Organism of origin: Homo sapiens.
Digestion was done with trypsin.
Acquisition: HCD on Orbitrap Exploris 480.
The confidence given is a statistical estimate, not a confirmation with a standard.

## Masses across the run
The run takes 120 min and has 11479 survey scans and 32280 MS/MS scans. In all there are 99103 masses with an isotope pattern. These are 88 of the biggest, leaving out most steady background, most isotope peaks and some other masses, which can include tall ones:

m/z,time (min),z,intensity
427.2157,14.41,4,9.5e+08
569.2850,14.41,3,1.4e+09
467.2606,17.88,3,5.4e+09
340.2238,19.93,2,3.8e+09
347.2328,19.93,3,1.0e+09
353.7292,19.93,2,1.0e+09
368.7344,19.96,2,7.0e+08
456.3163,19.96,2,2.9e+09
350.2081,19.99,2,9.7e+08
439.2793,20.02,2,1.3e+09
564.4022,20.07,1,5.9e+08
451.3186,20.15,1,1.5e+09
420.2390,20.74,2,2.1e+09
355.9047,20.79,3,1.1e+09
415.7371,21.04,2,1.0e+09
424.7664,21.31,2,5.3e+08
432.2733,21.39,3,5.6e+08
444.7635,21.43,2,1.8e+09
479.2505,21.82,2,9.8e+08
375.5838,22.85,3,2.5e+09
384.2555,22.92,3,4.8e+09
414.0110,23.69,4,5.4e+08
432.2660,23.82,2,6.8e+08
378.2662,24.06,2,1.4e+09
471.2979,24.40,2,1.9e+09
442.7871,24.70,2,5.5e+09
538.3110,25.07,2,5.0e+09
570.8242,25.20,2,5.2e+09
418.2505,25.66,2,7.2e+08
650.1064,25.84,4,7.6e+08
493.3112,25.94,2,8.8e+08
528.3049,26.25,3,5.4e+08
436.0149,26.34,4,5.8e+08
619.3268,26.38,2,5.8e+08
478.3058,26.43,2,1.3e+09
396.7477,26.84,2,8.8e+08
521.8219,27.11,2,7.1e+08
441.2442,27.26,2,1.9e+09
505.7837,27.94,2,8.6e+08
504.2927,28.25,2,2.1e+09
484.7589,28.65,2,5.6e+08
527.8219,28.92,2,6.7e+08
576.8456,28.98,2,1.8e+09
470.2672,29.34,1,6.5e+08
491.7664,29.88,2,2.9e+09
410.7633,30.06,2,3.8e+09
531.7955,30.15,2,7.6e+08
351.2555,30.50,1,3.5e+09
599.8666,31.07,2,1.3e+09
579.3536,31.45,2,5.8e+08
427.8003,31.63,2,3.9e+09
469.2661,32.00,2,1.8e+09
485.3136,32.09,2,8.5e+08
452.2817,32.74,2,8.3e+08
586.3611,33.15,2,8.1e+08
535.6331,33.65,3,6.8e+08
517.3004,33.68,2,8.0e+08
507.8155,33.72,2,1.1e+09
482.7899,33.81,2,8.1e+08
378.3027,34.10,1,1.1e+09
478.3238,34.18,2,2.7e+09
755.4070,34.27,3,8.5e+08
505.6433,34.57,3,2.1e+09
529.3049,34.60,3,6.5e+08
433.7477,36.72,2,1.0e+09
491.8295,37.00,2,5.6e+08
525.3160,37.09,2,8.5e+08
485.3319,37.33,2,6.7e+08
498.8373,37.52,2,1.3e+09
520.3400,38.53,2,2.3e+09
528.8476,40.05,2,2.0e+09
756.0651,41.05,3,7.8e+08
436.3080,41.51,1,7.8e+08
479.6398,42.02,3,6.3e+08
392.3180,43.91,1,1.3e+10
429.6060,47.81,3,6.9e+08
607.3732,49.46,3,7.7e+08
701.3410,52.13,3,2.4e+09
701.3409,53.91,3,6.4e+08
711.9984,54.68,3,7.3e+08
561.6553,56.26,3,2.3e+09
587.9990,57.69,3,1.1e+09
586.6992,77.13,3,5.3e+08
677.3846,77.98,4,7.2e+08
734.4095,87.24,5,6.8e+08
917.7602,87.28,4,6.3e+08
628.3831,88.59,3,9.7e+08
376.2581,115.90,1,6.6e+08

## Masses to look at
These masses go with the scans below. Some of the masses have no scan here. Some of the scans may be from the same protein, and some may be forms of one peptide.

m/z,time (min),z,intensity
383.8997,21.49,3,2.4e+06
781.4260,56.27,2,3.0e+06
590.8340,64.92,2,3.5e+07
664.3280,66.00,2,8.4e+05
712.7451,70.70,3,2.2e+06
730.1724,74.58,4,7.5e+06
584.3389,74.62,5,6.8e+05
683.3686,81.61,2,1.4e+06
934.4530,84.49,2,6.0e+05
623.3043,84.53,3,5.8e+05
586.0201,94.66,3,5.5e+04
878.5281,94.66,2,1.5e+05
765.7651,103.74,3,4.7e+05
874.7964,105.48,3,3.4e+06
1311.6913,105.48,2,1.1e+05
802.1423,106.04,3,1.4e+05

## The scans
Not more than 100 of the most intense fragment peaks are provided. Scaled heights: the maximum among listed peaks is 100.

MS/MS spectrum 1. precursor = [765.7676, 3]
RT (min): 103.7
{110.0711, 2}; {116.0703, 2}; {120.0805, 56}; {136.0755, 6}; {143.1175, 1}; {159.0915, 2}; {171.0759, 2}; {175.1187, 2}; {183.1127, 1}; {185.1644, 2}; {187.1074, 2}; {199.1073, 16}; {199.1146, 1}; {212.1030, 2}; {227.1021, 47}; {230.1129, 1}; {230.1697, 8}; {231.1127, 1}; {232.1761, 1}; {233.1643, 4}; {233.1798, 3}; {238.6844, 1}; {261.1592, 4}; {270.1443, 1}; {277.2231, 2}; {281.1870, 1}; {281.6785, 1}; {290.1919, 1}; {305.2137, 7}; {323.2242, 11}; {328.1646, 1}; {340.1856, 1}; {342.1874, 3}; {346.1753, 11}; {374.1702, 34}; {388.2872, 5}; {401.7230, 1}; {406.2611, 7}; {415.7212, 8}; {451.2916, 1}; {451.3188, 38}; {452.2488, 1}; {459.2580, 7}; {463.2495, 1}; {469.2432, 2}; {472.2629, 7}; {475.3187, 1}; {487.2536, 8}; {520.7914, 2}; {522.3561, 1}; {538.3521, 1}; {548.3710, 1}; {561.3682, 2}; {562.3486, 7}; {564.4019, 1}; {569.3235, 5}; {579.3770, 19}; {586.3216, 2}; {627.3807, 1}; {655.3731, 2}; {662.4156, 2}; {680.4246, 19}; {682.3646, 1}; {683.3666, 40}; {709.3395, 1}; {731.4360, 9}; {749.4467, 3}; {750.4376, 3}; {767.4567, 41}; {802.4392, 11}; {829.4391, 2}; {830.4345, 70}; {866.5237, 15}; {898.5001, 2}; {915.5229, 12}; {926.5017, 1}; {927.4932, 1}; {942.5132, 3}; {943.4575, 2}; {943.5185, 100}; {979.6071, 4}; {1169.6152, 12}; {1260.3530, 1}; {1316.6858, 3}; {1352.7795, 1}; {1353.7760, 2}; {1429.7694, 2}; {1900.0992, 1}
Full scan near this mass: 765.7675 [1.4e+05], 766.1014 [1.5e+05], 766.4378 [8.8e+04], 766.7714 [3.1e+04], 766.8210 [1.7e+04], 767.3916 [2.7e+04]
Explained peaks:
120.0805  imm. F
136.0755  imm. Y
187.1074  internal VS
199.1073  internal PE-CO
212.1030  internal TQ-H2O
227.1021  internal PE
230.1129  internal TQ
233.1643  internal FL-CO
261.1592  internal FL
281.6785  y2-NH3++
290.1919  y2++
305.2137  intact tag
340.1856  internal LPE
374.1702  internal PEF
406.2611  b1
451.3188  y1
487.2536  internal FLPE
561.3682  y2-H2O
562.3486  y2-NH3
569.3235  b2
579.3770  y2
586.3216  internal PEFLV
655.3731  a3
662.4156  y3-H2O
680.4246  y3
683.3666  b3
749.4467  y4-H2O
767.4567  y4
802.4392  a4
830.4345  b4
866.5237  y5
915.5229  a5
943.5185  b5
979.6071  y6
1169.6152  b7
1316.6858  b8
1352.7795  y9
1353.7760  y9 isotope
1429.7694  b9
Potential peptides:
#1 [TMTpro]-TYNFLPEFLVSTQK[TMTpro] - 99%
Protein: Leukocyte elastase inhibitor (SERPINB1, P30740)

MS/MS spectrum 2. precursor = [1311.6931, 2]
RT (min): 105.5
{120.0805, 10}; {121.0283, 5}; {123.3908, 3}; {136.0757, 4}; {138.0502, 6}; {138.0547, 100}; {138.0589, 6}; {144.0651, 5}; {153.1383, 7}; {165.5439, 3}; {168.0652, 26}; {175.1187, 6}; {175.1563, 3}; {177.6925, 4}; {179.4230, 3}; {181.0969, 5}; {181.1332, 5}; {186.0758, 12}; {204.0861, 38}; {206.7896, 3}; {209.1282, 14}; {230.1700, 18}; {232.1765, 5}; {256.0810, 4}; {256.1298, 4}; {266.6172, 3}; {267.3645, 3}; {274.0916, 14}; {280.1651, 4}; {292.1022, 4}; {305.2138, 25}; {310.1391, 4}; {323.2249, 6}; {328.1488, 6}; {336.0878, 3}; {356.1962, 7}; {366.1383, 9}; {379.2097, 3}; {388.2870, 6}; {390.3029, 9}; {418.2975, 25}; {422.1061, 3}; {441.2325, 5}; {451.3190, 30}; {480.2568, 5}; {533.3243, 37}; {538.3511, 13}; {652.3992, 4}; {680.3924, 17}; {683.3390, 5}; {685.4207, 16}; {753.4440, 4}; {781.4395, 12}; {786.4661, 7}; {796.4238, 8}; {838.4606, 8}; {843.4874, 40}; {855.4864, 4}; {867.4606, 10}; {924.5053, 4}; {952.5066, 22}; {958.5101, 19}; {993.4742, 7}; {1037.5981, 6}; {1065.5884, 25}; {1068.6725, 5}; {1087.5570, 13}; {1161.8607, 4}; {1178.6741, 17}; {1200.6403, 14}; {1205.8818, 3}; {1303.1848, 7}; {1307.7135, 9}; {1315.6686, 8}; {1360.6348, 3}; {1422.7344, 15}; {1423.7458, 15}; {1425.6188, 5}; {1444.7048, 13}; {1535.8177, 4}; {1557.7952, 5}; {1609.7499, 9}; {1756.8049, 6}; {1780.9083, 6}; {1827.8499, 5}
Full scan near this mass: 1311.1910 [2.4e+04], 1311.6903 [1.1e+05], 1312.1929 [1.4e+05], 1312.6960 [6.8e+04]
Explained peaks:
120.0805  imm. F
305.2138  intact tag
390.3029  a1
418.2975  b1
451.3190  y1
533.3243  b2
538.3511  y2
652.3992  a3
680.3924  b3
685.4207  y3
753.4440  a4
781.4395  b4
786.4661  y4
838.4606  b5
843.4874  y5
924.5053  a6
952.5066  b6
958.5101  y6
1037.5981  a7
1065.5884  b7
1087.5570  y7
1178.6741  b8
1200.6403  y8
1303.1848  parent-NH3++
1307.7135  b9
1315.6686  y9
1422.7344  b10
1423.7458  b10 isotope
1444.7048  y10
1535.8177  b11
1557.7952  y11
Potential peptides:
#1 [TMTpro]-LDFTGNLIEDIEDGTFSK[TMTpro] - 99%
Protein: Mimecan (OGN, P20774)

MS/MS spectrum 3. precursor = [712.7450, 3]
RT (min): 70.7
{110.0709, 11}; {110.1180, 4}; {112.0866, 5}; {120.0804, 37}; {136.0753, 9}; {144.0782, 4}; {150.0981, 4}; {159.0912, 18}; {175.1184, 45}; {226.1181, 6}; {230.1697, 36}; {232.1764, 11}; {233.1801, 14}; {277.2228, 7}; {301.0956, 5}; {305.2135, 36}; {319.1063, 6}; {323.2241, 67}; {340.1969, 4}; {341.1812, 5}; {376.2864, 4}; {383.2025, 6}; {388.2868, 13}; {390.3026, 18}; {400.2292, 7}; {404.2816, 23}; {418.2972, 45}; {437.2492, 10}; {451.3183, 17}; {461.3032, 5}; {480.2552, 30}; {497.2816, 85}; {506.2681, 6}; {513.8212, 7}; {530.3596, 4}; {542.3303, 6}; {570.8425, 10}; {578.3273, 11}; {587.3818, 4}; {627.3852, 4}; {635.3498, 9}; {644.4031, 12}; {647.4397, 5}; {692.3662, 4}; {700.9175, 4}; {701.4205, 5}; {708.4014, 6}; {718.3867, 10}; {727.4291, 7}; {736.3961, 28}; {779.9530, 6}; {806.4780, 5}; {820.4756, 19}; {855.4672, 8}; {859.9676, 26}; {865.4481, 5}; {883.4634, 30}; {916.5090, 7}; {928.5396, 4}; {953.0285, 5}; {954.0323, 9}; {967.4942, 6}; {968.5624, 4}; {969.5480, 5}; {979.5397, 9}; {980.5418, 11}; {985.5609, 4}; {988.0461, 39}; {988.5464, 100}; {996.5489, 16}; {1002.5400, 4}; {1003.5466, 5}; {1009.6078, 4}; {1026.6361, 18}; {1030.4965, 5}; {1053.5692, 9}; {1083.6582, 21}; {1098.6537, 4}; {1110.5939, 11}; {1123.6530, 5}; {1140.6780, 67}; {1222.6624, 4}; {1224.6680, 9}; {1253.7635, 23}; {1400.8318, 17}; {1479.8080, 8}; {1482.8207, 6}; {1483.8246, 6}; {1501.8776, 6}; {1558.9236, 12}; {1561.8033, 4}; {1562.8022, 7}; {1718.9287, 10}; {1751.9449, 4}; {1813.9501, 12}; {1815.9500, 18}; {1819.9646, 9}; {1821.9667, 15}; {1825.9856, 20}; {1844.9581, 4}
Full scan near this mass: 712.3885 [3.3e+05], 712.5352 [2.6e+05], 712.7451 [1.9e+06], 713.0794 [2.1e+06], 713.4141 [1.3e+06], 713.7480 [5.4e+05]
Explained peaks:
112.0866  imm. R-NH3
120.0804  imm. F
175.1184  y1
226.1181  internal PQ
301.0956  internal C[Carbamidomethyl]GT-H2O
305.2135  intact tag
319.1063  internal C[Carbamidomethyl]GT
383.2025  y3-NH3
390.3026  a1
400.2292  y3
418.2972  b1
480.2552  y4-NH3
497.2816  y4
513.8212  y6++
530.3596  internal PK[TMTpro]
542.3303  y7++
570.8425  y8++
578.3273  b2
587.3818  internal GPK[TMTpro]
627.3852  y9++
635.3498  b3
644.4031  internal GGPK[TMTpro]
700.9175  y10++
701.4205  y10++ isotope
708.4014  a4
718.3867  b4-H2O
736.3961  b4
779.9530  y12++
820.4756  b10++
855.4672  a5
859.9676  y13++
865.4481  b5-H2O
883.4634  b5
996.5489  b6
1009.6078  y6-NH3
1026.6361  y6
1053.5692  b7
1083.6582  y7
1110.5939  b8
1123.6530  y8-NH3
1140.6780  y8
1253.7635  y9
1400.8318  y10
1501.8776  y11
1718.9287  y13
Potential peptides:
#1 [TMTpro]-LC[Carbamidomethyl]GTFLGGPK[TMTpro]PPQR - 99%
Protein: Cathepsin B (CTSB, P07858)

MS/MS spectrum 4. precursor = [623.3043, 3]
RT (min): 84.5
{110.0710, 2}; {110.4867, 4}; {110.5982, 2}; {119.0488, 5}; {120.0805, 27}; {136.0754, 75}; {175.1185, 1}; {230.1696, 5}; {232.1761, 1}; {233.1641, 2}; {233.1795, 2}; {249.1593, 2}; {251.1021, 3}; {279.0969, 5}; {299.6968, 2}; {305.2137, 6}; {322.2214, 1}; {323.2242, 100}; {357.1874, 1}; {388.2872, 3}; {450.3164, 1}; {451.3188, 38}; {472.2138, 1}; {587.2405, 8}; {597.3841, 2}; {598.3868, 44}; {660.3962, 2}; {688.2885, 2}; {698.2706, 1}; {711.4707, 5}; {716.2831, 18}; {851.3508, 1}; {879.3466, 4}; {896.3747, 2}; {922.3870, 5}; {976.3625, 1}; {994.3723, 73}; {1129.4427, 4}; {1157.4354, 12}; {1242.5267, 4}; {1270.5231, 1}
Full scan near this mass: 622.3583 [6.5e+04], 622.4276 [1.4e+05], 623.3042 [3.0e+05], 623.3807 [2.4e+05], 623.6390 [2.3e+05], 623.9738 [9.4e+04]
Explained peaks:
120.0805  imm. F
136.0754  imm. Y
251.1021  internal YD-CO
279.0969  internal YD
299.6968  y2++
305.2137  intact tag
357.1874  b3
451.3188  y1
472.2138  b4
587.2405  b5
598.3868  y2
688.2885  a6
698.2706  b6-H2O
711.4707  y3
716.2831  b6
851.3508  a7
879.3466  b7
976.3625  b8-H2O
994.3723  b8
1129.4427  a9
1157.4354  b9
1242.5267  a10
1270.5231  b10
Potential peptides:
#1 [Acetyl]-GTRDDEYDYLFK[TMTpro] - 99%
Protein: Ras-related protein Rab-11B (RAB11B, Q15907) (or a close relative)

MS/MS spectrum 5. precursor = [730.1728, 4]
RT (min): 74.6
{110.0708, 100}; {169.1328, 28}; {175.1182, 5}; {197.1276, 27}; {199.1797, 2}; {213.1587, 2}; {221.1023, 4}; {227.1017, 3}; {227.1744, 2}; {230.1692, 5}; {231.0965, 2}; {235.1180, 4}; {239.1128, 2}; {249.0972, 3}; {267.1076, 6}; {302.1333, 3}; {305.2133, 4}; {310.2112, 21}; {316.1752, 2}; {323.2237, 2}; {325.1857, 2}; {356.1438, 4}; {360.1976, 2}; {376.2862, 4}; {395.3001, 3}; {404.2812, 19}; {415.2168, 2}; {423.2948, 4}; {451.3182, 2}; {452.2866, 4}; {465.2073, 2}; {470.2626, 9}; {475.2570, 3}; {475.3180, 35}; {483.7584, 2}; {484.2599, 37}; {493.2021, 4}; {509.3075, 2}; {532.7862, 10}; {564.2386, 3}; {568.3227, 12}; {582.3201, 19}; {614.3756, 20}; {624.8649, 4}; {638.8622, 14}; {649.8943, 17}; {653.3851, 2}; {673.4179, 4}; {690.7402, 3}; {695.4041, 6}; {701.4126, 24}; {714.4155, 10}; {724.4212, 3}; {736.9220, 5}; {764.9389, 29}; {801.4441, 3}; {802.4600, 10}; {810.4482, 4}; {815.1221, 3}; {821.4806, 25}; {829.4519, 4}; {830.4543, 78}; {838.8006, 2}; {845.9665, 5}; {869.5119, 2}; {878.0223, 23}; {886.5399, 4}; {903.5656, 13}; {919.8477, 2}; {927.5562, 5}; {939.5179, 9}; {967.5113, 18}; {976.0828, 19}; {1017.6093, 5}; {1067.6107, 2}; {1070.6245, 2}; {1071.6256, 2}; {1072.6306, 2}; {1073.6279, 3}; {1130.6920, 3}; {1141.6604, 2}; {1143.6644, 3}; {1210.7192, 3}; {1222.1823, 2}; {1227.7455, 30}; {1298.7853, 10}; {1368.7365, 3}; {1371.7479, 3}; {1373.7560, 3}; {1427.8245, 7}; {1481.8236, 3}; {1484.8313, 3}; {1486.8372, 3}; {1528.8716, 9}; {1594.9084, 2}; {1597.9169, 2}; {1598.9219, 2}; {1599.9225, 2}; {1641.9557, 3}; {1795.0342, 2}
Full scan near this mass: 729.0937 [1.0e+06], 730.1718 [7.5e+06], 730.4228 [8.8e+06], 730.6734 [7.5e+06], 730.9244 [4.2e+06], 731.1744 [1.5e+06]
Explained peaks:
110.0708  imm. H
175.1182  y1
199.1797  internal IL-CO
227.1017  internal PE
227.1744  internal IL
231.0965  internal TE
235.1180  internal HP
239.1128  internal EH-CO
249.0972  internal EH-H2O
267.1076  internal EH
302.1333  internal TEA
305.2133  intact tag
325.1857  internal PLN
356.1438  internal PEE
360.1976  y3
376.2862  a1
404.2812  b1
415.2168  internal LTEA
475.2570  b6-H2O++
475.3180  b2
484.2599  b6++
493.2021  internal PEEH
532.7862  b7++
673.4179  a4
701.4126  b4
802.4600  a5
815.1221  y19+++
830.4543  b5
838.8006  y20+++
927.5562  y14++
939.5179  a6
967.5113  b6
976.0828  y15++
1222.1823  y19++
Potential peptides:
#1 [TMTpro]-VAPEEHPILLTEAPLNPK[TMTpro]ANR - 90%
Protein: POTE ankyrin domain family member E (POTEE, Q6S8J3) (or a close relative)

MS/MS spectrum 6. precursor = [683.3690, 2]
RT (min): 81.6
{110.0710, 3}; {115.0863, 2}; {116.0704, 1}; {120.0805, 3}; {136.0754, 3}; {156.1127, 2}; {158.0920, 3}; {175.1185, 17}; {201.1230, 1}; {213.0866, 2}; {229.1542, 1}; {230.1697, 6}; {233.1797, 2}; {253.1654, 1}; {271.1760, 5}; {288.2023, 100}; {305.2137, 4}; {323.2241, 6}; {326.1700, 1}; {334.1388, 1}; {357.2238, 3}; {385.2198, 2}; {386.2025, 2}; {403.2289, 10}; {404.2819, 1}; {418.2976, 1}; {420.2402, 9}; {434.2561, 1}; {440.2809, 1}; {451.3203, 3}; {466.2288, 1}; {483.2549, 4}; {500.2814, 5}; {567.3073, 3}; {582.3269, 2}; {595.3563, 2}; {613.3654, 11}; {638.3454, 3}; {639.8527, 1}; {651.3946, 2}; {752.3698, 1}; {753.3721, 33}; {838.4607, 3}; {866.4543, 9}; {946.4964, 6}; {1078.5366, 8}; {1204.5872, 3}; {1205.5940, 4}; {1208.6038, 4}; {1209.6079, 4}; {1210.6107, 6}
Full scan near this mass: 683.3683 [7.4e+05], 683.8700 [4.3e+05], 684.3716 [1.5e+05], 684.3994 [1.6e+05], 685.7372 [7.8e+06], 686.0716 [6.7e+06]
Explained peaks:
120.0805  imm. F
158.0920  y1-NH3
175.1185  y1
213.0866  internal PN[Deamidated]
271.1760  y2-NH3
288.2023  y2
305.2137  intact tag
326.1700  internal DIP
334.1388  internal FAD
385.2198  y3-H2O
386.2025  y3-NH3
403.2289  y3
420.2402  b1
483.2549  y4-NH3
500.2814  y4
567.3073  b2
613.3654  y5
638.3454  b3
753.3721  b4
838.4607  a5
866.4543  b5
946.4964  y8
1078.5366  b7
Potential peptides:
#1 [TMTpro]-DFADIPN[Deamidated]LR - 99%
Protein: Mimecan (OGN, P20774)

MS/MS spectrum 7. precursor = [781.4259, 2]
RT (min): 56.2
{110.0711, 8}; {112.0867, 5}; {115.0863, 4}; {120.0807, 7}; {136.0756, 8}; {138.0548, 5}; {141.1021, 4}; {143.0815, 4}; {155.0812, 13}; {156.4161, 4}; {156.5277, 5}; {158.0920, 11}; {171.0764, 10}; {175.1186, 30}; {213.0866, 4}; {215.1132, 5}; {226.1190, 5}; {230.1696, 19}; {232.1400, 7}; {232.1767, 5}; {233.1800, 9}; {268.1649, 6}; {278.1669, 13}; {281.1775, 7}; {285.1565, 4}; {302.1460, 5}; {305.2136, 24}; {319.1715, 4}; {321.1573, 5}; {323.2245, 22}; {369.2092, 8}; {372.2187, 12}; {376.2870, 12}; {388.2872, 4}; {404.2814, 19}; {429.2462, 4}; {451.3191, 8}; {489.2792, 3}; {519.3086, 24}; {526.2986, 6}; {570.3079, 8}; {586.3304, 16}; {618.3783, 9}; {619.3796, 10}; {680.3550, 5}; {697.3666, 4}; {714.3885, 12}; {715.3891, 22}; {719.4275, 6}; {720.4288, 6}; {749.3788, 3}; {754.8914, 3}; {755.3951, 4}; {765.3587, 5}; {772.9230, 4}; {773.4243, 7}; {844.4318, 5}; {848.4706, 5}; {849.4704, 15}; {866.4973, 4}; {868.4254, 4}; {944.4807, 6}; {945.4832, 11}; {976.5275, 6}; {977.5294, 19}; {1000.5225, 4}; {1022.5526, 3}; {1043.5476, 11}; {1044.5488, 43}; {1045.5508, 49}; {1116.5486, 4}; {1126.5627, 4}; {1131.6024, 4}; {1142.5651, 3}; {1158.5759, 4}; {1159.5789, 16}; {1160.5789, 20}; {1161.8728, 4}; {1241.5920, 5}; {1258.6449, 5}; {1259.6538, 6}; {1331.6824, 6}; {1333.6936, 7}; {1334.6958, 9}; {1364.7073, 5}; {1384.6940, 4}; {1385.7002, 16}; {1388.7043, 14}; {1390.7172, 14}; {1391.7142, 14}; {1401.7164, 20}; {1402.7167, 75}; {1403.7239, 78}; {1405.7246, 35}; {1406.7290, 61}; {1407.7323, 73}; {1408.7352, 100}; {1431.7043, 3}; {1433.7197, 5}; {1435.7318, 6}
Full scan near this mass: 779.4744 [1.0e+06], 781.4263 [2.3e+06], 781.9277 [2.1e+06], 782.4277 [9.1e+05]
Explained peaks:
112.0867  imm. R-NH3
158.0920  y1-NH3
175.1186  y1
215.1132  y2-NH3
232.1400  y2
285.1565  y6-NH3++
302.1460  y3-NH3
305.2136  intact tag
319.1715  y3
376.2870  a1
404.2814  b1
489.2792  y5
519.3086  b2
586.3304  y6
618.3783  b3
697.3666  y7-NH3
714.3885  y7
719.4275  b4
772.9230  parent-NH3++
773.4243  parent-NH3++ isotope
848.4706  b5
944.4807  y9
976.5275  b6
1043.5476  y10
1158.5759  y11
Potential peptides:
#1 [TMTpro]-VDVTEQPGLSGR - 99%
Protein: Thioredoxin-related transmembrane protein 1 (TMX1, Q9H3N1)

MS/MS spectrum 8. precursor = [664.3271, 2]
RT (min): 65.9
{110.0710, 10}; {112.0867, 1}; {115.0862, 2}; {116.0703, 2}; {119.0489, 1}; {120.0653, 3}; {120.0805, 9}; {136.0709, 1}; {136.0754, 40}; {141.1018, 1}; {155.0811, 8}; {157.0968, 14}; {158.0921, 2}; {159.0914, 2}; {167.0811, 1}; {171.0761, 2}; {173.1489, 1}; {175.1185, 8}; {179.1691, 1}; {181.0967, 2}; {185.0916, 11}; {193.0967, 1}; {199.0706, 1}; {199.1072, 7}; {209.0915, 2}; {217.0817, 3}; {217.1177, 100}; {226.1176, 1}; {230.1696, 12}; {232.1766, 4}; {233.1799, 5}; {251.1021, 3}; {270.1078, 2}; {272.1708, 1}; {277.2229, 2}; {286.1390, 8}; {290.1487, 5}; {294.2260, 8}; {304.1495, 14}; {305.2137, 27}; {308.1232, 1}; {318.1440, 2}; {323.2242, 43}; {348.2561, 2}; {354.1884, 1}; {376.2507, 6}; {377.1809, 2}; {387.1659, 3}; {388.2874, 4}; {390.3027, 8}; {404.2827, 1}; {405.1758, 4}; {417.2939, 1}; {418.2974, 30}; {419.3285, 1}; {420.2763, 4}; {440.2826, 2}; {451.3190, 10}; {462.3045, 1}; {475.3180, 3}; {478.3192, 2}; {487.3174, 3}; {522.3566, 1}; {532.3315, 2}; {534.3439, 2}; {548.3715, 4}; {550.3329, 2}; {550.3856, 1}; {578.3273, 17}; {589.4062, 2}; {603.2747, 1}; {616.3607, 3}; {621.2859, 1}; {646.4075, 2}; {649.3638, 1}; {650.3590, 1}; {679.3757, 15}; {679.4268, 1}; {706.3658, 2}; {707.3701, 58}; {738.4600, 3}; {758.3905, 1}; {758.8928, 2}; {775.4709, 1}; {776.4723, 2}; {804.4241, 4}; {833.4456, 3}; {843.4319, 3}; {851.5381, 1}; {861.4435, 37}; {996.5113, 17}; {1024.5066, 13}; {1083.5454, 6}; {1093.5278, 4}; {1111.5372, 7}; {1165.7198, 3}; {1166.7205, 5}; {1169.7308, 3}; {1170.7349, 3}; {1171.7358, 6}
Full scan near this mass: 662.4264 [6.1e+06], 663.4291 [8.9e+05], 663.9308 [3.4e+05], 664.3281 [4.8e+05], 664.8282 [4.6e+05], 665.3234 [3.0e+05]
Explained peaks:
120.0653  y1
136.0754  imm. Y
155.0811  internal PG
157.0968  internal SP-CO
167.0811  internal SP-H2O
185.0916  internal SP
199.1072  y2-H2O
217.1177  y2
251.1021  internal YS
286.1390  y3-H2O
304.1495  y3
305.2137  intact tag
308.1232  internal GYS
318.1440  internal PGY
390.3027  a1
405.1758  internal PGYS
418.2974  b1
550.3329  a2
578.3273  b2
603.2747  y6-H2O
621.2859  y6
679.3757  a3
707.3701  b3
804.4241  b4
833.4456  a5
843.4319  b5-H2O
861.4435  b5
996.5113  a6
1024.5066  b6
1083.5454  a7
1093.5278  b7-H2O
1111.5372  b7
Potential peptides:
#1 [TMTpro]-IC[Carbamidomethyl]EPGYSPT - 99%
Protein: Cathepsin B (CTSB, P07858)

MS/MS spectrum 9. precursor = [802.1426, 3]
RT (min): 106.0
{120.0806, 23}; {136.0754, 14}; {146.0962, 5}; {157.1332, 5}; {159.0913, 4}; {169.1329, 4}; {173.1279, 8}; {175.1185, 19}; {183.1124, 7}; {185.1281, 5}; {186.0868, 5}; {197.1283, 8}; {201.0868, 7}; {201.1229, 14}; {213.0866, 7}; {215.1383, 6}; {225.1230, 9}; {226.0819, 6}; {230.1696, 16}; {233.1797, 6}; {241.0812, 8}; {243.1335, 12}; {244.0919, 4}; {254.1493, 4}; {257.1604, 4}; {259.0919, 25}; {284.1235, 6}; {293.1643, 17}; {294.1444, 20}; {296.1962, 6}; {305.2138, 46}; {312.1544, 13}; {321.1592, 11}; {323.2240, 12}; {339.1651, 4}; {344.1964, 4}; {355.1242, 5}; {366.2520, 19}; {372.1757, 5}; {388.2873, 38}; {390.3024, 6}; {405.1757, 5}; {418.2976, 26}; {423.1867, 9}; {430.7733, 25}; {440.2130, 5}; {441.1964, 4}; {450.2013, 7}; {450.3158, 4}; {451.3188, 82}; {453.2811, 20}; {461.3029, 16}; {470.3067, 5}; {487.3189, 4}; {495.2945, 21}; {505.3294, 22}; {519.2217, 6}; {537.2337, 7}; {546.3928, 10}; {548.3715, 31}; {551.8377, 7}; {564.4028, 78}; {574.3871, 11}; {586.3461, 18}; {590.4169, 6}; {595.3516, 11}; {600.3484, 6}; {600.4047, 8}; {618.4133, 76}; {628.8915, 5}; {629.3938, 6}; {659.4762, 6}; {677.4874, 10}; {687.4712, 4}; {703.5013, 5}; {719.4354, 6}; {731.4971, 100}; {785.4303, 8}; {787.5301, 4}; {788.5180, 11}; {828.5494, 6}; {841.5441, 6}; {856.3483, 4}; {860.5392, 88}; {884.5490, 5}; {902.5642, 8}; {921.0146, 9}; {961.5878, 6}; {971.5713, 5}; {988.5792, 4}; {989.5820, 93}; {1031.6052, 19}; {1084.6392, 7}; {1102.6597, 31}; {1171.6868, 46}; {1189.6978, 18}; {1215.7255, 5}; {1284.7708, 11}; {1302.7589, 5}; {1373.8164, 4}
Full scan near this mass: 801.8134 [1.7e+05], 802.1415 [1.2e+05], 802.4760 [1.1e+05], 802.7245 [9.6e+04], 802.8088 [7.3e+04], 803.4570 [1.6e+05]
Explained peaks:
157.1332  internal LA-CO
173.1279  internal SL-CO
183.1124  internal SL-H2O
185.1281  internal LA
201.0868  internal AE
201.1229  internal SL
215.1383  internal LE-CO
225.1230  internal LE-H2O
226.0819  internal N[Ammonia-loss]Q
241.0812  internal EE-H2O
243.1335  internal LE
259.0919  internal EE
305.2138  intact tag
339.1651  internal N[Ammonia-loss]QL
355.1242  internal EN[Ammonia-loss]Q
372.1757  internal LEE
390.3024  a1
418.2976  b1
451.3188  y1
487.3189  b2-H2O
505.3294  b2
546.3928  y2-H2O
564.4028  y2
590.4169  a3
600.4047  b3-H2O
618.4133  b3
659.4762  y3-H2O
677.4874  y3
703.5013  a4
731.4971  b4
787.5301  y4-H2O
788.5180  y4-NH3
860.5392  b5
902.5642  y5
961.5878  a6
971.5713  b6-H2O
989.5820  b6
1031.6052  y6
1102.6597  b7
1171.6868  b8-H2O
1189.6978  b8
1215.7255  y8
1284.7708  b9-H2O
1373.8164  b10
Potential peptides:
#1 [TMTpro]-LSLLEELSLAEN[Ammonia-loss]QLLK[TMTpro] - 50%
#2 [TMTpro]-LSLLEELSLAENQ[Ammonia-loss]LLK[TMTpro] - 20%
Positional isomers that this scan does not fully resolve.
Protein: Mimecan (OGN, P20774), if the peptide is right

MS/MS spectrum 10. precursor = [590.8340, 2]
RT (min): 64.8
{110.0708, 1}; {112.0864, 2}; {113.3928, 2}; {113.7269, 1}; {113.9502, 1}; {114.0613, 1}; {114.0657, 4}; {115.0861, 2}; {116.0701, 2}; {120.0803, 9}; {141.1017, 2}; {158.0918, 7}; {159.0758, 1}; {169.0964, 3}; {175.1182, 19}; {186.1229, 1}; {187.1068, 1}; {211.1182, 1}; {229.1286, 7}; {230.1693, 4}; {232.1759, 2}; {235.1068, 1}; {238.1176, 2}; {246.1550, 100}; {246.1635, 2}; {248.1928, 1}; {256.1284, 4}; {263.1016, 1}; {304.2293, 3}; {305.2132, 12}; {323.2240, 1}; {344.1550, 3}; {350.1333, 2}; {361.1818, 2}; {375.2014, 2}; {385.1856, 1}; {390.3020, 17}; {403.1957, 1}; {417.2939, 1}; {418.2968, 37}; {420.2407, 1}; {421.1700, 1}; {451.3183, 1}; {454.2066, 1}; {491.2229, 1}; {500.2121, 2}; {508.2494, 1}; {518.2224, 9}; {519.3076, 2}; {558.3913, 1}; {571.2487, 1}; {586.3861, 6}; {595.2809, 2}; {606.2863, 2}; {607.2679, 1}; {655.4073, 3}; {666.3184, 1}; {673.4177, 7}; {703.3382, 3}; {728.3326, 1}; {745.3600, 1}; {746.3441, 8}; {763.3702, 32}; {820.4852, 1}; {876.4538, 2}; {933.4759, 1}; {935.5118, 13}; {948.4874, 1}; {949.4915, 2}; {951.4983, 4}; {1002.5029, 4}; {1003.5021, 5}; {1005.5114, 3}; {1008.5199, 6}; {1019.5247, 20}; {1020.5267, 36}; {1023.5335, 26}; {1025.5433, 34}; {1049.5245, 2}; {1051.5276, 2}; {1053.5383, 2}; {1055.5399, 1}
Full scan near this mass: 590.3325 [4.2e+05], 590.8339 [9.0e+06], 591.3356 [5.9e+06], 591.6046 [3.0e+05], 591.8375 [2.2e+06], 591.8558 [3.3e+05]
Explained peaks:
112.0864  imm. R-NH3
120.0803  imm. F
141.1017  internal PA-CO
158.0918  y1-NH3
159.0758  internal AS
169.0964  internal PA
175.1182  y1
229.1286  y2-NH3
235.1068  internal SF
238.1176  internal PAS-H2O
246.1550  y2
256.1284  internal PAS
263.1016  internal FD
305.2132  intact tag
344.1550  y3-NH3
350.1333  internal SFD
361.1818  y3
390.3020  a1
403.1957  internal PASF
418.2968  b1
421.1700  internal ASFD
491.2229  y4-NH3
508.2494  y4
518.2224  internal PASFD
558.3913  a3
586.3861  b3
595.2809  y5
655.4073  b4-H2O
666.3184  y6
673.4177  b4
745.3600  y7-H2O
746.3441  y7-NH3
763.3702  y7
820.4852  b5
935.5118  b6
Potential peptides:
#1 [TMTpro]-LPASFDAR - 99%
Protein: Cathepsin B (CTSB, P07858)

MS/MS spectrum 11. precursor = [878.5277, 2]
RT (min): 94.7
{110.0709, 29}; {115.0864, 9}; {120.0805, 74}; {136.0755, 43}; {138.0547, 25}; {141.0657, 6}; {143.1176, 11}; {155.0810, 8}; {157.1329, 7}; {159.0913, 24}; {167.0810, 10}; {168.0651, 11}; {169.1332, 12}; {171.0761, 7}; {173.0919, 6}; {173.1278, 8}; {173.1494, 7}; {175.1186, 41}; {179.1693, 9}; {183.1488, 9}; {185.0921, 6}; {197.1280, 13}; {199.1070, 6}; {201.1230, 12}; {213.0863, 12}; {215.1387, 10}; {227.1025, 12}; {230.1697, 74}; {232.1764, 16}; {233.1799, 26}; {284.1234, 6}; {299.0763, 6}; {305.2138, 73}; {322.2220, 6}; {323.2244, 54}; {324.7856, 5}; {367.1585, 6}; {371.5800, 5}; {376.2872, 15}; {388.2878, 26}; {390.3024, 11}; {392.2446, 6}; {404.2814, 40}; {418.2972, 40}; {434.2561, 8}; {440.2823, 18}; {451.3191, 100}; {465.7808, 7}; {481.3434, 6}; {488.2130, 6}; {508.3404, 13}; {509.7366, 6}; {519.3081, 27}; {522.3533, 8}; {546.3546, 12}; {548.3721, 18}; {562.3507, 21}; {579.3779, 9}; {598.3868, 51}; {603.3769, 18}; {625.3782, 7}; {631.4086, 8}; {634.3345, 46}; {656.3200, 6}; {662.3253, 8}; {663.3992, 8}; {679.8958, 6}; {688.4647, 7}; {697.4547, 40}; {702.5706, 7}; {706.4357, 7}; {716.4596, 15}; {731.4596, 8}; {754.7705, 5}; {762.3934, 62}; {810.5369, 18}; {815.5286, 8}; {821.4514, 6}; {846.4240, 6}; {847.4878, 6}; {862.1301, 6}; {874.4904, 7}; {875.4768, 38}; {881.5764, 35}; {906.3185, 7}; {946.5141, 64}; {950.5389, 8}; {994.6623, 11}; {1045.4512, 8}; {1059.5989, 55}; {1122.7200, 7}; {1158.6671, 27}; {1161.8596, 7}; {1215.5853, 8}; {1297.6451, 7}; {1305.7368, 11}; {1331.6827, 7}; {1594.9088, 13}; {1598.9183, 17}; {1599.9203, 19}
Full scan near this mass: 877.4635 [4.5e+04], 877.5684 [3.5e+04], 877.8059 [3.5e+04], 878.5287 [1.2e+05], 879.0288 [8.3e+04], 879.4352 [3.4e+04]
Explained peaks:
120.0805  imm. F
305.2138  intact tag
376.2872  a1
404.2814  b1
451.3191  y1
519.3081  b2
598.3868  y2
634.3345  b3
697.4547  y3
762.3934  b4
810.5369  y4
847.4878  a5
875.4768  b5
881.5764  y5
946.5141  b6
994.6623  y6
1059.5989  b7
1122.7200  y7
1158.6671  b8
1305.7368  b9
Potential peptides:
#1 [TMTpro]-VDDQIAIVFK[TMTpro] - 99%
Protein: Serine/threonine-protein phosphatase 2A activator (PTPA, Q15257)

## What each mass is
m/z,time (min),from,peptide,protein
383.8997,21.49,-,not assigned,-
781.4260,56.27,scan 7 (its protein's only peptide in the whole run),[TMTpro]-VDVTEQPGLSGR,TMX1 (rests on one peptide)
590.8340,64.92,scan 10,[TMTpro]-LPASFDAR,CTSB
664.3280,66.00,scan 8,[TMTpro]-IC[Carbamidomethyl]EPGYSPT,CTSB
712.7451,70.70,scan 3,[TMTpro]-LC[Carbamidomethyl]GTFLGGPK[TMTpro]PPQR,CTSB
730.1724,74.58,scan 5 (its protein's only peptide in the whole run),[TMTpro]-VAPEEHPILLTEAPLNPK[TMTpro]ANR,POTEE (or a close relative) (rests on one peptide)
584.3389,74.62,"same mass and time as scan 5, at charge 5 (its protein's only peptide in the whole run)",[TMTpro]-VAPEEHPILLTEAPLNPK[TMTpro]ANR,POTEE (or a close relative) (rests on one peptide)
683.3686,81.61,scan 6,[TMTpro]-DFADIPN[Deamidated]LR,OGN
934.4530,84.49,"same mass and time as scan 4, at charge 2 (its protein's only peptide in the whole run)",[Acetyl]-GTRDDEYDYLFK[TMTpro],RAB11B (or a close relative) (rests on one peptide)
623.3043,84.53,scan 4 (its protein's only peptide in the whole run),[Acetyl]-GTRDDEYDYLFK[TMTpro],RAB11B (or a close relative) (rests on one peptide)
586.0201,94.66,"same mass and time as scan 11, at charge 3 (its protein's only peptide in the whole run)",[TMTpro]-VDDQIAIVFK[TMTpro],PTPA (rests on one peptide)
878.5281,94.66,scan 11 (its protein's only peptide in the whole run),[TMTpro]-VDDQIAIVFK[TMTpro],PTPA (rests on one peptide)
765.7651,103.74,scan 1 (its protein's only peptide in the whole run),[TMTpro]-TYNFLPEFLVSTQK[TMTpro],SERPINB1 (rests on one peptide)
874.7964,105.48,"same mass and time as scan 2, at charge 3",[TMTpro]-LDFTGNLIEDIEDGTFSK[TMTpro],OGN
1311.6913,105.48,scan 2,[TMTpro]-LDFTGNLIEDIEDGTFSK[TMTpro],OGN
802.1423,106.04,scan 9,[TMTpro]-LSLLEELSLAEN[Ammonia-loss]QLLK[TMTpro] (uncertain),"OGN, if the peptide is right"

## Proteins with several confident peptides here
- Scans 2 and 6: 2 peptides of Mimecan (OGN, P20774). These scans cover residues 138-146 and 148-165 of its 298 residues. Scan 9 may belong here too.
- Scans 3, 8 and 10: 3 peptides of Cathepsin B (CTSB, P07858). These scans cover residues 58-71, 80-87 and 210-218 of its 339 residues.